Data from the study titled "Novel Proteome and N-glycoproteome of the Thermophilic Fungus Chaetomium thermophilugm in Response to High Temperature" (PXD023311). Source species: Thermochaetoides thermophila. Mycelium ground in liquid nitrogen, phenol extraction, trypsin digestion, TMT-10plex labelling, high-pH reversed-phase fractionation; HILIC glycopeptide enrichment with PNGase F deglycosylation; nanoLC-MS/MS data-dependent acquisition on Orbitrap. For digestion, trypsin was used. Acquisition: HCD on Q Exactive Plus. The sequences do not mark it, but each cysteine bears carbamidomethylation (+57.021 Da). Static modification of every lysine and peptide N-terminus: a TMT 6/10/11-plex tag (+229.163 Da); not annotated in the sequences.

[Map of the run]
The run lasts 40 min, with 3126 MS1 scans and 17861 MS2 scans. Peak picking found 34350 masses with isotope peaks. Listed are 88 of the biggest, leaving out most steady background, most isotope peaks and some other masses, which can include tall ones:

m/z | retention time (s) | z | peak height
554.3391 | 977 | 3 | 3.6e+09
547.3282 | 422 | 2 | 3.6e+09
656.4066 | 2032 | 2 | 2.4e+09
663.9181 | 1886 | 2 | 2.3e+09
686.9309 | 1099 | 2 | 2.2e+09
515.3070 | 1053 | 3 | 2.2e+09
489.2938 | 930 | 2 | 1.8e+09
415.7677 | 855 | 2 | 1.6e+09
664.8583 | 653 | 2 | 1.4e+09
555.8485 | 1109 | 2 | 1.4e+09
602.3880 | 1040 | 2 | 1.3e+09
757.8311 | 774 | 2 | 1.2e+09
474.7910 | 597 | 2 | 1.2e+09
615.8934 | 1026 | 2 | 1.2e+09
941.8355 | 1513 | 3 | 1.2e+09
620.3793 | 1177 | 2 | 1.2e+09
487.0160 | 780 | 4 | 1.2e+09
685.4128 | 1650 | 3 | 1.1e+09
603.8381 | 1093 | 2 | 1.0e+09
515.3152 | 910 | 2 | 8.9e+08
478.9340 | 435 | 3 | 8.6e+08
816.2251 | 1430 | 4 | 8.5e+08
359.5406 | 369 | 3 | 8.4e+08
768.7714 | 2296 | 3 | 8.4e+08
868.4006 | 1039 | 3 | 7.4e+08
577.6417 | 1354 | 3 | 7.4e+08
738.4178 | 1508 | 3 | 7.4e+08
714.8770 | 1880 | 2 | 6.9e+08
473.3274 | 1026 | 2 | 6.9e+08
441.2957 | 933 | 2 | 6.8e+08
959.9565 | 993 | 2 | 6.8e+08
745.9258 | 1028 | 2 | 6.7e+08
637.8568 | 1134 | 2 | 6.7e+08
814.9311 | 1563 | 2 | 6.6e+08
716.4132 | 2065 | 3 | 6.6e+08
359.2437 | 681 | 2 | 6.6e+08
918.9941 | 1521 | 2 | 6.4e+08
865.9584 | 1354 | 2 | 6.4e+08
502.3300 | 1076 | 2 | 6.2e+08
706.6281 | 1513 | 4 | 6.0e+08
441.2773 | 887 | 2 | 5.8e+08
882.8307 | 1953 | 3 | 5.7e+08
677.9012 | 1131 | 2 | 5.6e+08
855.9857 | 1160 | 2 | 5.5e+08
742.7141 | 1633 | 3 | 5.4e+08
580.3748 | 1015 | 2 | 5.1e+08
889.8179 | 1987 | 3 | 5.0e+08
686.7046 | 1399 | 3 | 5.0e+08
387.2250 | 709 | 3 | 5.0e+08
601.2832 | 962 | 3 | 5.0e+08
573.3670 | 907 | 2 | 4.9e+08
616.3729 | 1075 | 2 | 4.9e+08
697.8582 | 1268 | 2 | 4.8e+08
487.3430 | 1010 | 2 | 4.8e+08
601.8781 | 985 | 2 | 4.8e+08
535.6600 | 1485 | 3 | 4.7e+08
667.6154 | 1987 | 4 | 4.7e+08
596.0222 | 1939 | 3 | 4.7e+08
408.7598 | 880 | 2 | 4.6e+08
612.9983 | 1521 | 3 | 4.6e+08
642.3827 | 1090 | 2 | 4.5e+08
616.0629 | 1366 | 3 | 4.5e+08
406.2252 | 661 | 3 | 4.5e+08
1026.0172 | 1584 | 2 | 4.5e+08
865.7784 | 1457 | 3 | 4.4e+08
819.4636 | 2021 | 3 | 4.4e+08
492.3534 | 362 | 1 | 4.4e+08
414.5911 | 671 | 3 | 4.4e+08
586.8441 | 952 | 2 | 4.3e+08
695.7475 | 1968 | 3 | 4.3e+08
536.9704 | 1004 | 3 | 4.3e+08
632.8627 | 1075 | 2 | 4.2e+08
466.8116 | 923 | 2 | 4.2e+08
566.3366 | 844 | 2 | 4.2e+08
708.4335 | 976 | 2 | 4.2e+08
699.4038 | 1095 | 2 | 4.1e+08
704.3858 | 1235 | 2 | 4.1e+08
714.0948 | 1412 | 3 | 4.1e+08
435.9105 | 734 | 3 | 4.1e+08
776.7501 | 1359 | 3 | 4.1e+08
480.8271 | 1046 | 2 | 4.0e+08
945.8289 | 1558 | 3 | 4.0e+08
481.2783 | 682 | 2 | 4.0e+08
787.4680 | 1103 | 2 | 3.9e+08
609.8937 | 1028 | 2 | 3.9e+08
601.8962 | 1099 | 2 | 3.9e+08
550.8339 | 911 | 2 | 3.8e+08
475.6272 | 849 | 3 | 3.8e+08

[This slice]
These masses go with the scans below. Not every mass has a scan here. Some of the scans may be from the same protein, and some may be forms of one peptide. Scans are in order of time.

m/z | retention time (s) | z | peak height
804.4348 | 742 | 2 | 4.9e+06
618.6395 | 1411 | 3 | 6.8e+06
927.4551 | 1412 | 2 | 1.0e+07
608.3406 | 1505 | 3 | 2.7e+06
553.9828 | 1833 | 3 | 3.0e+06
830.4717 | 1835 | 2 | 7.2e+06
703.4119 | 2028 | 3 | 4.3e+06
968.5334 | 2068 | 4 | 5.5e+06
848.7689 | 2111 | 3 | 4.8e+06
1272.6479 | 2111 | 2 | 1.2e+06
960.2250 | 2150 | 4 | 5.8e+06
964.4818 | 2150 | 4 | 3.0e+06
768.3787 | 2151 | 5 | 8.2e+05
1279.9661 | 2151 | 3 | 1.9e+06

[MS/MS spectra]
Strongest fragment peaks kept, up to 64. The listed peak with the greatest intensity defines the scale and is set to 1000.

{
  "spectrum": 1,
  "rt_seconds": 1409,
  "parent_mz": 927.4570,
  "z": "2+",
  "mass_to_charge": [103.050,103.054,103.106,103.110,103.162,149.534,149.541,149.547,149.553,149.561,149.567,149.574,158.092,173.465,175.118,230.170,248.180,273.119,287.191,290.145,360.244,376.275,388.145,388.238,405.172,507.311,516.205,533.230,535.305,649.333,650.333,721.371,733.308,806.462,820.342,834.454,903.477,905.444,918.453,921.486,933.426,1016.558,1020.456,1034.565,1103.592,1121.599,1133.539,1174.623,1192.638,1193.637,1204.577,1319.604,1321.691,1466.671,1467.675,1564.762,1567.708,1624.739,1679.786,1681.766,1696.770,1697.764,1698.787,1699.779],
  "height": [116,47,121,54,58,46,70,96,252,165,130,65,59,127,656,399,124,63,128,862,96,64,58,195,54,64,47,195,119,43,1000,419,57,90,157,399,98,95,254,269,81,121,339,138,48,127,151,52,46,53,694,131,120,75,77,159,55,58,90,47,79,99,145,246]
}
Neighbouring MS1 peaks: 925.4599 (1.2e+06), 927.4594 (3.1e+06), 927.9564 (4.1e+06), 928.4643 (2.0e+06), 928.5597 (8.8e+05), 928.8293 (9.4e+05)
Putative peptide: GTFDAISLSAEQDDR (99%)
Peak annotations: {"175.118": "y(1)", "290.145": "y(2)", "405.172": "y(3)", "533.230": "y(4)", "733.308": "y(6)", "820.342": "y(7)", "933.426": "y(8)", "1020.456": "y(9)", "1133.539": "y(10)", "1204.577": "y(11)", "1319.604": "y(12)", "1466.671": "y(13)", "1567.708": "y(14)", "287.191": "b(1)", "388.238": "b(2)", "535.305": "b(3)", "650.333": "b(4)", "721.371": "b(5)", "834.454": "b(6)", "921.486": "b(7)", "1034.565": "b(8)", "1121.599": "b(9)", "1192.638": "b(10)", "1321.691": "b(11)", "1564.762": "b(13)", "1679.786": "b(14)", "158.092": "y(1)-NH3", "273.119": "y(2)-NH3", "388.145": "y(3)-NH3", "516.205": "y(4)-NH3", "903.477": "b(7)-H2O", "1016.558": "b(8)-H2O", "1103.592": "b(9)-H2O", "1174.623": "b(10)-H2O", "360.244": "a(2)", "507.311": "a(3)", "806.462": "a(6)", "918.453": "parent-H2O++", "230.170": "intact tag", "1193.637": "b(10) isotope", "1467.675": "y(13) isotope"}

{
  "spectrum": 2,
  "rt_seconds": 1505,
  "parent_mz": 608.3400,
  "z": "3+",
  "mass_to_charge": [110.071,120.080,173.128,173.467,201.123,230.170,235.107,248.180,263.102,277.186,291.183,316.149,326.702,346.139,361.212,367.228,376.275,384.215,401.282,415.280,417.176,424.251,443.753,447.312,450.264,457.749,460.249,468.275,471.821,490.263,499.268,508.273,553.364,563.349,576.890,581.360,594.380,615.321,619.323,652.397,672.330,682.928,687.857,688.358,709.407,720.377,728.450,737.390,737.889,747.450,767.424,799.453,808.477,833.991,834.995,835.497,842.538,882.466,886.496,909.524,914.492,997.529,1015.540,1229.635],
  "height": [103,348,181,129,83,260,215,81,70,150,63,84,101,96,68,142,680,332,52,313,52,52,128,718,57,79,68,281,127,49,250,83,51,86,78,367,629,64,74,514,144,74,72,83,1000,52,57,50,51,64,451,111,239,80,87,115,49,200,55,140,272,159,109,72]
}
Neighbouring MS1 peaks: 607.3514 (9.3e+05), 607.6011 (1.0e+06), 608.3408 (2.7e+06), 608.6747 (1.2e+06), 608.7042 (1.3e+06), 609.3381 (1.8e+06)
Putative peptide: HTIAN(deam)FTVDFAK (99%)
Peak annotations: {"376.275": "y(1)", "447.312": "y(2)", "594.380": "y(3)", "709.407": "y(4)", "808.477": "y(5)", "909.524": "y(6)", "367.228": "b(1)", "468.275": "b(2)", "581.360": "b(3)", "291.183": "b(3)++", "652.397": "b(4)", "326.702": "b(4)++", "767.424": "b(5)", "384.215": "b(5)++", "914.492": "b(6)", "457.749": "b(6)++", "1015.540": "b(7)", "508.273": "b(7)++", "1229.635": "b(9)", "615.321": "b(9)++", "720.377": "y(11)-NH3++", "450.264": "b(2)-H2O", "563.349": "b(3)-H2O", "997.529": "b(7)-H2O", "499.268": "b(7)-H2O++", "553.364": "a(3)", "886.496": "a(6)", "173.128": "int(TV-CO)", "201.123": "int(TV)", "235.107": "int(N(deam)F-CO)", "263.102": "int(N(deam)F)", "316.149": "int(TVD)", "110.071": "imm H", "120.080": "imm F", "230.170": "intact tag"}

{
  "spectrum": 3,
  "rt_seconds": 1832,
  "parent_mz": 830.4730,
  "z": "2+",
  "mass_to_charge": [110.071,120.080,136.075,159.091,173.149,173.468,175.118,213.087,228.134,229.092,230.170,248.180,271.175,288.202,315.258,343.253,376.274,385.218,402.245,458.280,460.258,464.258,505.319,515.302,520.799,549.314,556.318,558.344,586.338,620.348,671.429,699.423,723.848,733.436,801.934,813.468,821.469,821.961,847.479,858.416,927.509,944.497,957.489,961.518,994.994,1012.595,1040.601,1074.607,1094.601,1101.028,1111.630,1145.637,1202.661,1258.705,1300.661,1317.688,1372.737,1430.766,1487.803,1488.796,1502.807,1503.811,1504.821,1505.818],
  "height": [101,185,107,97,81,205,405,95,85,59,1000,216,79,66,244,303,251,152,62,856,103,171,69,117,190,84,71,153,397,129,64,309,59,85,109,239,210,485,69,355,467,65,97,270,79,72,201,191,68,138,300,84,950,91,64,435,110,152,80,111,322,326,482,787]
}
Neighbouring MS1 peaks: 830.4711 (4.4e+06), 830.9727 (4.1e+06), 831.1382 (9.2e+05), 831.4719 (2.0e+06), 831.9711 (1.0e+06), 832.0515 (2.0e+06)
Putative peptide: LN(deam)GAINNLAFNIR (99%)
Peak annotations: {"175.118": "y(1)", "288.202": "y(2)", "402.245": "y(3)", "549.314": "y(4)", "620.348": "y(5)", "733.436": "y(6)", "847.479": "y(7)", "961.518": "y(8)", "1074.607": "y(9)", "1145.637": "y(10)", "1202.661": "y(11)", "1317.688": "y(12)", "343.253": "b(1)", "458.280": "b(2)", "515.302": "b(3)", "586.338": "b(4)", "699.423": "b(5)", "813.468": "b(6)", "927.509": "b(7)", "1040.601": "b(8)", "1111.630": "b(9)", "1258.705": "b(10)", "1372.737": "b(11)", "271.175": "y(2)-NH3", "385.218": "y(3)-NH3", "944.497": "y(8)-NH3", "1300.661": "y(12)-NH3", "1094.601": "b(9)-NH3", "315.258": "a(1)", "558.344": "a(4)", "671.429": "a(5)", "1012.595": "a(8)", "821.469": "parent-H2O++", "821.961": "parent-NH3++", "228.134": "int(IN)", "229.092": "int(NN)", "120.080": "imm F", "230.170": "intact tag"}

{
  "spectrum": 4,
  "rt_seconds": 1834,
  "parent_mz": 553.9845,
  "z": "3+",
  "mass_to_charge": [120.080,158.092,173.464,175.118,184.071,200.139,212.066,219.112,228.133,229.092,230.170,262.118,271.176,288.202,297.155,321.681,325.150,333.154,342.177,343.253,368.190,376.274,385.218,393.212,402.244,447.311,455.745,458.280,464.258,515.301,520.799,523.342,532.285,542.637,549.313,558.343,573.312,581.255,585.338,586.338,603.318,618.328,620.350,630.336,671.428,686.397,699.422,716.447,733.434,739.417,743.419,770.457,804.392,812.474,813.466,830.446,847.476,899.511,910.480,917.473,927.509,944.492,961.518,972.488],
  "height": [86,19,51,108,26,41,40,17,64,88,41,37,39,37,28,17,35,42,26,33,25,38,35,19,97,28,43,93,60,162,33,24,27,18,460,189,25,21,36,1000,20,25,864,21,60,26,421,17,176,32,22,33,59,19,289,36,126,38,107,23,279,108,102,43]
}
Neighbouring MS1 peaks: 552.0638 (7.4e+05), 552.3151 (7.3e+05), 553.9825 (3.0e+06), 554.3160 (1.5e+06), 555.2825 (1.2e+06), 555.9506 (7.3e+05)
Same neutral mass as scan 3, at another charge and at about the same time. Shared peaks include that scan's y(1), y(2), y(3), y(4), y(5), y(6), y(7) and y(8).
Putative peptide: LN(deam)GAINNLAFNIR (99%)
Peak annotations: {"175.118": "y(1)", "288.202": "y(2)", "402.244": "y(3)", "549.313": "y(4)", "620.350": "y(5)", "733.434": "y(6)", "847.476": "y(7)", "961.518": "y(8)", "343.253": "b(1)", "458.280": "b(2)", "515.301": "b(3)", "586.338": "b(4)", "699.422": "b(5)", "813.466": "b(6)", "927.509": "b(7)", "158.092": "y(1)-NH3", "271.176": "y(2)-NH3", "385.218": "y(3)-NH3", "532.285": "y(4)-NH3", "603.318": "y(5)-NH3", "830.446": "y(7)-NH3", "944.492": "y(8)-NH3", "910.480": "b(7)-NH3", "558.343": "a(4)", "671.428": "a(5)", "899.511": "a(7)", "200.139": "int(IN-CO)", "219.112": "int(AF)", "228.133": "int(IN)", "229.092": "int(NN)", "262.118": "int(FN)", "333.154": "int(AFN)", "342.177": "int(INN)", "120.080": "imm F", "230.170": "intact tag"}

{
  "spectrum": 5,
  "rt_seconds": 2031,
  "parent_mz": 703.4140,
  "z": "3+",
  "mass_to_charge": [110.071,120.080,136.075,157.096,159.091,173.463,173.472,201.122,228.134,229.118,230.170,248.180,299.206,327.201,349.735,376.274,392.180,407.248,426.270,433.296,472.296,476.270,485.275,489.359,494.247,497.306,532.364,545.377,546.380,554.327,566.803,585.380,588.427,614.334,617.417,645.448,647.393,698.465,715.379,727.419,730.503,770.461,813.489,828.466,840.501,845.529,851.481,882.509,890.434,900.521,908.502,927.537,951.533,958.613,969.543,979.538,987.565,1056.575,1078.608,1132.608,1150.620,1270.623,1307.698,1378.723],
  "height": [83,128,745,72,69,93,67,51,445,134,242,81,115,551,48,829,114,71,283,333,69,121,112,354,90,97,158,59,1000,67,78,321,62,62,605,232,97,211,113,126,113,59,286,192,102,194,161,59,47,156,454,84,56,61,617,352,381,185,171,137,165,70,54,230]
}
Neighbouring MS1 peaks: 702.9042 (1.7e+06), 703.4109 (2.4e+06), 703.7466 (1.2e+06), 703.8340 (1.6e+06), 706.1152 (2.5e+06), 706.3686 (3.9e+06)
Putative peptide: EIILDSSYLDLAGIK (99%)
Peak annotations: {"376.274": "y(1)", "489.359": "y(2)", "546.380": "y(3)", "617.417": "y(4)", "730.503": "y(5)", "845.529": "y(6)", "958.613": "y(7)", "472.296": "b(2)", "585.380": "b(3)", "698.465": "b(4)", "813.489": "b(5)", "900.521": "b(6)", "987.565": "b(7)", "1150.620": "b(8)", "1378.723": "b(10)", "882.509": "b(6)-H2O", "969.543": "b(7)-H2O", "1132.608": "b(8)-H2O", "201.122": "int(LD-CO)", "229.118": "int(LD)", "392.180": "int(YLD)", "136.075": "imm Y", "230.170": "intact tag"}

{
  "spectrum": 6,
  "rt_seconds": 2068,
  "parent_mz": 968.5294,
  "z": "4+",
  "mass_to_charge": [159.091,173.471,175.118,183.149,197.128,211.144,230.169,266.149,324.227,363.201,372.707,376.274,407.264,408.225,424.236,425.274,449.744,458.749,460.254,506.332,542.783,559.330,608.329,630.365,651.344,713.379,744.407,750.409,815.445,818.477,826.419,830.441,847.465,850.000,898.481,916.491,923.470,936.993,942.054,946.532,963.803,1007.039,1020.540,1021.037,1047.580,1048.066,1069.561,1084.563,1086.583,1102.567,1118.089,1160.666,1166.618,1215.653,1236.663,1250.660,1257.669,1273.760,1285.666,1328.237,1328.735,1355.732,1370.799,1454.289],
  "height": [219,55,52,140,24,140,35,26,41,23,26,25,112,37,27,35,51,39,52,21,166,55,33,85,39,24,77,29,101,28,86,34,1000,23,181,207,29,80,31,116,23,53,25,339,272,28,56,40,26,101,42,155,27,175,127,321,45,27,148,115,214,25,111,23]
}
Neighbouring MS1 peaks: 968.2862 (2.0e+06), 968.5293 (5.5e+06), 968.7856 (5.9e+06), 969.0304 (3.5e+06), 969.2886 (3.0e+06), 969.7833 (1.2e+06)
Putative peptide: DTLANATWLPEQFRPAPPPPAPIITVPVSFLER with an M+1 precursor (99%)
Peak annotations: {"175.118": "y(1)", "651.344": "y(5)", "750.409": "y(6)", "847.465": "y(7)", "424.236": "y(7)++", "946.532": "y(8)", "1047.580": "y(9)", "1160.666": "y(10)", "1273.760": "y(11)", "1370.799": "y(12)", "818.477": "y(15)++", "1328.237": "y(24)++", "559.330": "b(3)", "630.365": "b(4)", "744.407": "b(5)", "815.445": "b(6)", "916.491": "b(7)", "1102.567": "b(8)", "1215.653": "b(9)", "936.993": "b(14)++", "1021.037": "b(16)++", "1069.561": "b(17)++", "1118.089": "b(18)++", "1166.618": "b(19)++", "1250.660": "b(21)++", "1355.732": "b(23)++", "830.441": "y(7)-NH3", "898.481": "b(7)-H2O", "1084.563": "b(8)-H2O", "1454.289": "b(25)-NH3++", "183.149": "int(LP-CO)", "197.128": "int(VP)", "211.144": "int(LP)", "266.149": "int(PAP)", "324.227": "int(PII)", "363.201": "int(PAPP)", "425.274": "int(PIIT)", "460.254": "int(PAPPP)", "159.091": "imm W", "230.169": "intact tag", "1328.735": "y(24)++ isotope"}

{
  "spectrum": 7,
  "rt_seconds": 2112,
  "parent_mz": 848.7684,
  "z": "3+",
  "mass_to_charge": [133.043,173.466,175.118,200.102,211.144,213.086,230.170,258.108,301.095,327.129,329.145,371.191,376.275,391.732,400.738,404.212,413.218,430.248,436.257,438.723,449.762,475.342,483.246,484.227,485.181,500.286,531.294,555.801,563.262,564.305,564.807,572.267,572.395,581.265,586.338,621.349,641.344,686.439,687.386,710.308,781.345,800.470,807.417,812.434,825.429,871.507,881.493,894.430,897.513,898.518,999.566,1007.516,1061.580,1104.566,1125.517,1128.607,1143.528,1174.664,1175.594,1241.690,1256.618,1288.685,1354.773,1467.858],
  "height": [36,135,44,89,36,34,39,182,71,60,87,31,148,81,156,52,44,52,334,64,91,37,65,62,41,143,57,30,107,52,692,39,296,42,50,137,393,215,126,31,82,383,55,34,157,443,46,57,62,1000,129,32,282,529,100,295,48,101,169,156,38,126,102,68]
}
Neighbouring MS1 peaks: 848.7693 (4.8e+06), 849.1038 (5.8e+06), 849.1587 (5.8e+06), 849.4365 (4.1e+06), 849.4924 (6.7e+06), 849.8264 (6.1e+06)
Putative peptide: EAPNPSCASLLAPLIAEFGSDR (99%)
Peak annotations: {"175.118": "y(1)", "581.265": "y(5)", "710.308": "y(6)", "781.345": "y(7)", "894.430": "y(8)", "1007.516": "y(9)", "1104.566": "y(10)", "1175.594": "y(11)", "1288.685": "y(12)", "430.248": "b(2)", "641.344": "b(4)", "825.429": "b(6)", "1143.528": "b(9)", "1256.618": "b(10)", "807.417": "b(6)-H2O", "1125.517": "b(9)-H2O", "133.043": "imm C(cam)", "230.170": "intact tag"}

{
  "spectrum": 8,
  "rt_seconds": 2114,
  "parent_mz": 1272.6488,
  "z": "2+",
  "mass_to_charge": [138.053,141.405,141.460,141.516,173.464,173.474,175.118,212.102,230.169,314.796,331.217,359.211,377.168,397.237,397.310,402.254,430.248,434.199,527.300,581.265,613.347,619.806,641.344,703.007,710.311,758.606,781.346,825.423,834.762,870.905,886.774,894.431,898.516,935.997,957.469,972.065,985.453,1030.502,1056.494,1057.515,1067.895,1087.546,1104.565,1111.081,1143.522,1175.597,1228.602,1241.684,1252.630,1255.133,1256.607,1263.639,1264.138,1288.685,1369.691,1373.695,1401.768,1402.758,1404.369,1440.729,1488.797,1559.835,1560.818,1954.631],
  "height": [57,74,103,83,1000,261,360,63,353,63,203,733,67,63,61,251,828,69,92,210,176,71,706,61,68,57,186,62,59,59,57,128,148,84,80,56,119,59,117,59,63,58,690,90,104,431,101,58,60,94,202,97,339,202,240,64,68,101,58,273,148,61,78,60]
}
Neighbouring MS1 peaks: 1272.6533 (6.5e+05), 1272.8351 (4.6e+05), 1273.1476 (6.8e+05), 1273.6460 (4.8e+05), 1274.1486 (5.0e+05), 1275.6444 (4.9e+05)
The same neutral mass as scan 7, at another charge and at about the same time. The peaks in common include scan 7's y(1), y(5), y(6), y(7), y(8), y(10), y(11) and y(12).
Putative peptide: EAPNPSCASLLAPLIAEFGSDR (99%)
Peak annotations: {"175.118": "y(1)", "434.199": "y(4)", "581.265": "y(5)", "710.311": "y(6)", "781.346": "y(7)", "894.431": "y(8)", "1104.565": "y(10)", "1175.597": "y(11)", "1288.685": "y(12)", "1401.768": "y(13)", "1488.797": "y(14)", "1559.835": "y(15)", "359.211": "b(1)", "430.248": "b(2)", "527.300": "b(3)", "641.344": "b(4)", "825.423": "b(6)", "985.453": "b(7)", "1056.494": "b(8)", "1143.522": "b(9)", "1256.607": "b(10)", "1369.691": "b(11)", "1440.729": "b(12)", "1087.546": "y(10)-NH3", "331.217": "a(1)", "402.254": "a(2)", "613.347": "a(4)", "957.469": "a(7)", "1263.639": "parent-H2O++", "1264.138": "parent-NH3++", "212.102": "int(PN)", "230.169": "intact tag"}

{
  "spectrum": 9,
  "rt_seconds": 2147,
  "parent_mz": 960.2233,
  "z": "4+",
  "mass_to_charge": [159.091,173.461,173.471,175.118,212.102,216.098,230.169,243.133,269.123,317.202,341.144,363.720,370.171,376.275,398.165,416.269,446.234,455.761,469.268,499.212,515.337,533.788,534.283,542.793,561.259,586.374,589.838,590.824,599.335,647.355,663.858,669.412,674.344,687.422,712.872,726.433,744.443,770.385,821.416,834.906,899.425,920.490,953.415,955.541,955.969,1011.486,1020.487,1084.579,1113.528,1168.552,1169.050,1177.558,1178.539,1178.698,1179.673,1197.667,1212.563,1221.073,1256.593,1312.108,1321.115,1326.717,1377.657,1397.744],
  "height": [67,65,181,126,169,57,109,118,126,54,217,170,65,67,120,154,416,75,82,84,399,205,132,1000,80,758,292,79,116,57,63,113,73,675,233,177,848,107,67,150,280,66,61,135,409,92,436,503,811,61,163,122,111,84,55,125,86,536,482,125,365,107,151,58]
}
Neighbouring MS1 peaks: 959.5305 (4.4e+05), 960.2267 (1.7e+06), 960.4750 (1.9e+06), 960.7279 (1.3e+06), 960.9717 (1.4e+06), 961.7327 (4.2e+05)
Putative peptide: SVVATGPNELEASQWELEEDMDKFLDAAER (99%)
Peak annotations: {"175.118": "y(1)", "446.234": "y(4)", "561.259": "y(5)", "674.344": "y(6)", "821.416": "y(7)", "589.838": "y(8)++", "647.355": "y(9)++", "712.872": "y(10)++", "770.385": "y(11)++", "834.906": "y(12)++", "899.425": "y(13)++", "955.969": "y(14)++", "1020.487": "y(15)++", "1113.528": "y(16)++", "1177.558": "y(17)++", "1221.073": "y(18)++", "1256.593": "y(19)++", "1321.115": "y(20)++", "1377.657": "y(21)++", "317.202": "b(1)", "416.269": "b(2)", "515.337": "b(3)", "586.374": "b(4)", "687.422": "b(5)", "744.443": "b(6)", "955.541": "b(8)", "1084.579": "b(9)", "1197.667": "b(10)", "1326.717": "b(11)", "1397.744": "b(12)", "1011.486": "y(15)-H2O++", "1168.552": "y(17)-H2O++", "1169.050": "y(17)-NH3++", "1212.563": "y(18)-NH3++", "1312.108": "y(20)-H2O++", "669.412": "b(5)-H2O", "726.433": "b(6)-H2O", "212.102": "int(PN)", "216.098": "int(SQ)", "243.133": "int(EL)", "269.123": "int(GPN)", "341.144": "int(PNE)", "370.171": "int(TGPN)", "398.165": "int(GPNE)", "159.091": "imm W", "230.169": "intact tag"}

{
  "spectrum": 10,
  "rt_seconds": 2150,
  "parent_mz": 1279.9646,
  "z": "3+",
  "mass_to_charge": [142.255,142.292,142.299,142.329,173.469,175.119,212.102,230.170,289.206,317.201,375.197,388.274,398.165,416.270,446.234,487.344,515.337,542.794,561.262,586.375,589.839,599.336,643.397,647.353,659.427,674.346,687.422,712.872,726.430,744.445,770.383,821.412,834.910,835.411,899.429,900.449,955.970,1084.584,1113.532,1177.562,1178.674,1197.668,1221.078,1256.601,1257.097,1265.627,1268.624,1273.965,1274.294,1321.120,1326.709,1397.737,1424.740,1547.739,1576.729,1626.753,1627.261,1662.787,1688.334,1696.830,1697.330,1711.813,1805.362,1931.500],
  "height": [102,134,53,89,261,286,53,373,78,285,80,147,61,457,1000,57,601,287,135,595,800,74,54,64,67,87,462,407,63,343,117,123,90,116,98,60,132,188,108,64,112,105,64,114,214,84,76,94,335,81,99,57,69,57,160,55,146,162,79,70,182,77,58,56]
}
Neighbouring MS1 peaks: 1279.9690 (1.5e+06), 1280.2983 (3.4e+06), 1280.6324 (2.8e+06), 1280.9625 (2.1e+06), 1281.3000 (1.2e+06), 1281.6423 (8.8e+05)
The same neutral mass as scan 9, in a different charge state and at about the same time. Shared peaks include that scan's y(12)++, y(13)++, y(14)++, y(16)++, y(17)++, y(18)++, y(19)++ and y(20)++.
Putative peptide: SVVATGPNELEASQWELEEDMDKFLDAAER (99%)
Peak annotations: {"175.119": "y(1)", "375.197": "y(3)", "446.234": "y(4)", "561.262": "y(5)", "674.346": "y(6)", "821.412": "y(7)", "1178.674": "y(8)", "589.839": "y(8)++", "647.353": "y(9)++", "1424.740": "y(10)", "712.872": "y(10)++", "770.383": "y(11)++", "834.910": "y(12)++", "899.429": "y(13)++", "955.970": "y(14)++", "1113.532": "y(16)++", "1177.562": "y(17)++", "1221.078": "y(18)++", "1256.601": "y(19)++", "1321.120": "y(20)++", "1547.739": "y(24)++", "1626.753": "y(26)++", "1711.813": "y(28)++", "317.201": "b(1)", "416.270": "b(2)", "515.337": "b(3)", "586.375": "b(4)", "687.422": "b(5)", "744.445": "b(6)", "1084.584": "b(9)", "1197.668": "b(10)", "1326.709": "b(11)", "1397.737": "b(12)", "1696.830": "b(26)++", "726.430": "b(6)-H2O", "289.206": "a(1)", "388.274": "a(2)", "487.344": "a(3)", "659.427": "a(5)", "1273.965": "parent-H2O+++", "1274.294": "parent-NH3+++", "212.102": "int(PN)", "398.165": "int(GPNE)", "230.170": "intact tag", "835.411": "y(12)++ isotope", "1257.097": "y(19)++ isotope", "1627.261": "y(26)++ isotope", "1697.330": "b(26)++ isotope"}

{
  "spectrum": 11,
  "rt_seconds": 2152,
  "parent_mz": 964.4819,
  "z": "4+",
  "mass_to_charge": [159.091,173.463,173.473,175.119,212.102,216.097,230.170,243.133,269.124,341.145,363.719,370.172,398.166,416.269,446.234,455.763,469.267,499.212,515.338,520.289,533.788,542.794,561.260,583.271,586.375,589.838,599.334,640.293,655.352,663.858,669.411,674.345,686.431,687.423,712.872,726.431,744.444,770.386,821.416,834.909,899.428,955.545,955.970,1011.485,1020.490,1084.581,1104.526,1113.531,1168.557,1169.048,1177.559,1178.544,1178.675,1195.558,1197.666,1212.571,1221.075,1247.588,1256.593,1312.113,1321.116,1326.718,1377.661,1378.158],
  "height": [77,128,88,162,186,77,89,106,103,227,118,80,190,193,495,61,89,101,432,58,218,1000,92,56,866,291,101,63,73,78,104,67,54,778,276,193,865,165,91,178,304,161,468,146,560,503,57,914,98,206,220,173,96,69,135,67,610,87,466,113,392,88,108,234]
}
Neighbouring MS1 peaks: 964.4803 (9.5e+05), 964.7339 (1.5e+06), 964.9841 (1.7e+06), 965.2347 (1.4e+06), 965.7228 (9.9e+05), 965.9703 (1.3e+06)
Putative peptide: SVVATGPNELEASQW(ox)ELEEDMDKFLDAAER with an M+1 precursor (90%)
Peak annotations: {"175.119": "y(1)", "446.234": "y(4)", "561.260": "y(5)", "674.345": "y(6)", "821.416": "y(7)", "1178.675": "y(8)", "589.838": "y(8)++", "712.872": "y(10)++", "770.386": "y(11)++", "834.909": "y(12)++", "899.428": "y(13)++", "955.970": "y(14)++", "1020.490": "y(15)++", "416.269": "b(2)", "515.338": "b(3)", "586.375": "b(4)", "687.423": "b(5)", "744.444": "b(6)", "955.545": "b(8)", "1084.581": "b(9)", "1197.666": "b(10)", "1326.718": "b(11)", "1011.485": "y(15)-H2O++", "669.411": "b(5)-H2O", "726.431": "b(6)-H2O", "212.102": "int(PN)", "216.097": "int(SQ)", "243.133": "int(EL)", "269.124": "int(GPN)", "341.145": "int(PNE)", "370.172": "int(TGPN)", "398.166": "int(GPNE)", "583.271": "int(PNELE)", "159.091": "imm W", "230.170": "intact tag"}

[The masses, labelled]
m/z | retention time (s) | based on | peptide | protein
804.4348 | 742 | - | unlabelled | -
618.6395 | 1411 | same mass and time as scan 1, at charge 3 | GTFDAISLSAEQDDR | EFM4
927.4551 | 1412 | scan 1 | GTFDAISLSAEQDDR | EFM4
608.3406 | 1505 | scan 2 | HTIAN(deam)FTVDFAK | Peptidase M1 leukotriene A4 hydrolase/aminopeptidase C-terminal domain-containing protein (G0SE57)
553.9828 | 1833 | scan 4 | LN(deam)GAINNLAFNIR | EFM4
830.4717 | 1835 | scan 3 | LN(deam)GAINNLAFNIR | EFM4
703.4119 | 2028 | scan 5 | EIILDSSYLDLAGIK | Peptidase M1 leukotriene A4 hydrolase/aminopeptidase C-terminal domain-containing protein (G0SE57)
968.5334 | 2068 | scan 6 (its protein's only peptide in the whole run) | DTLANATWLPEQFRPAPPPPAPIITVPVSFLER with an M+1 precursor | DUF1776-domain-containing protein (G0SD76) (rests on one peptide)
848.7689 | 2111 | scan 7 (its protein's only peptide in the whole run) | EAPNPSCASLLAPLIAEFGSDR | CDP-diacylglycerol--glycerol-3-phosphate 3-phosphatidyltransferase (G0S776) (rests on one peptide)
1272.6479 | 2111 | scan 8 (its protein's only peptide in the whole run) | EAPNPSCASLLAPLIAEFGSDR | CDP-diacylglycerol--glycerol-3-phosphate 3-phosphatidyltransferase (G0S776) (rests on one peptide)
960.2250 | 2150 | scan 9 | SVVATGPNELEASQWELEEDMDKFLDAAER | Peptidase M1 leukotriene A4 hydrolase/aminopeptidase C-terminal domain-containing protein (G0SE57)
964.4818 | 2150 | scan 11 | SVVATGPNELEASQW(ox)ELEEDMDKFLDAAER with an M+1 precursor | Peptidase M1 leukotriene A4 hydrolase/aminopeptidase C-terminal domain-containing protein (G0SE57)
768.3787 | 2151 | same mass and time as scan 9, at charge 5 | SVVATGPNELEASQWELEEDMDKFLDAAER | Peptidase M1 leukotriene A4 hydrolase/aminopeptidase C-terminal domain-containing protein (G0SE57)
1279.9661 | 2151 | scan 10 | SVVATGPNELEASQWELEEDMDKFLDAAER | Peptidase M1 leukotriene A4 hydrolase/aminopeptidase C-terminal domain-containing protein (G0SE57)

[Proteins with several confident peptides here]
- Scans 1, 3 and 4: 2 peptides of Protein-lysine N-methyltransferase EFM4 (EFM4, G0S6J0, Chaetomium thermophilum). These scans cover residues 683-695 and 1141-1155 of its 1237 residues.
- Scans 2, 5, 9, 10 and 11: 3 peptides of Peptidase M1 leukotriene A4 hydrolase/aminopeptidase C-terminal domain-containing protein (CTHT_0062520, G0SE57, Chaetomium thermophilum). These scans cover residues 20-31, 52-66 and 216-245 of its 612 residues.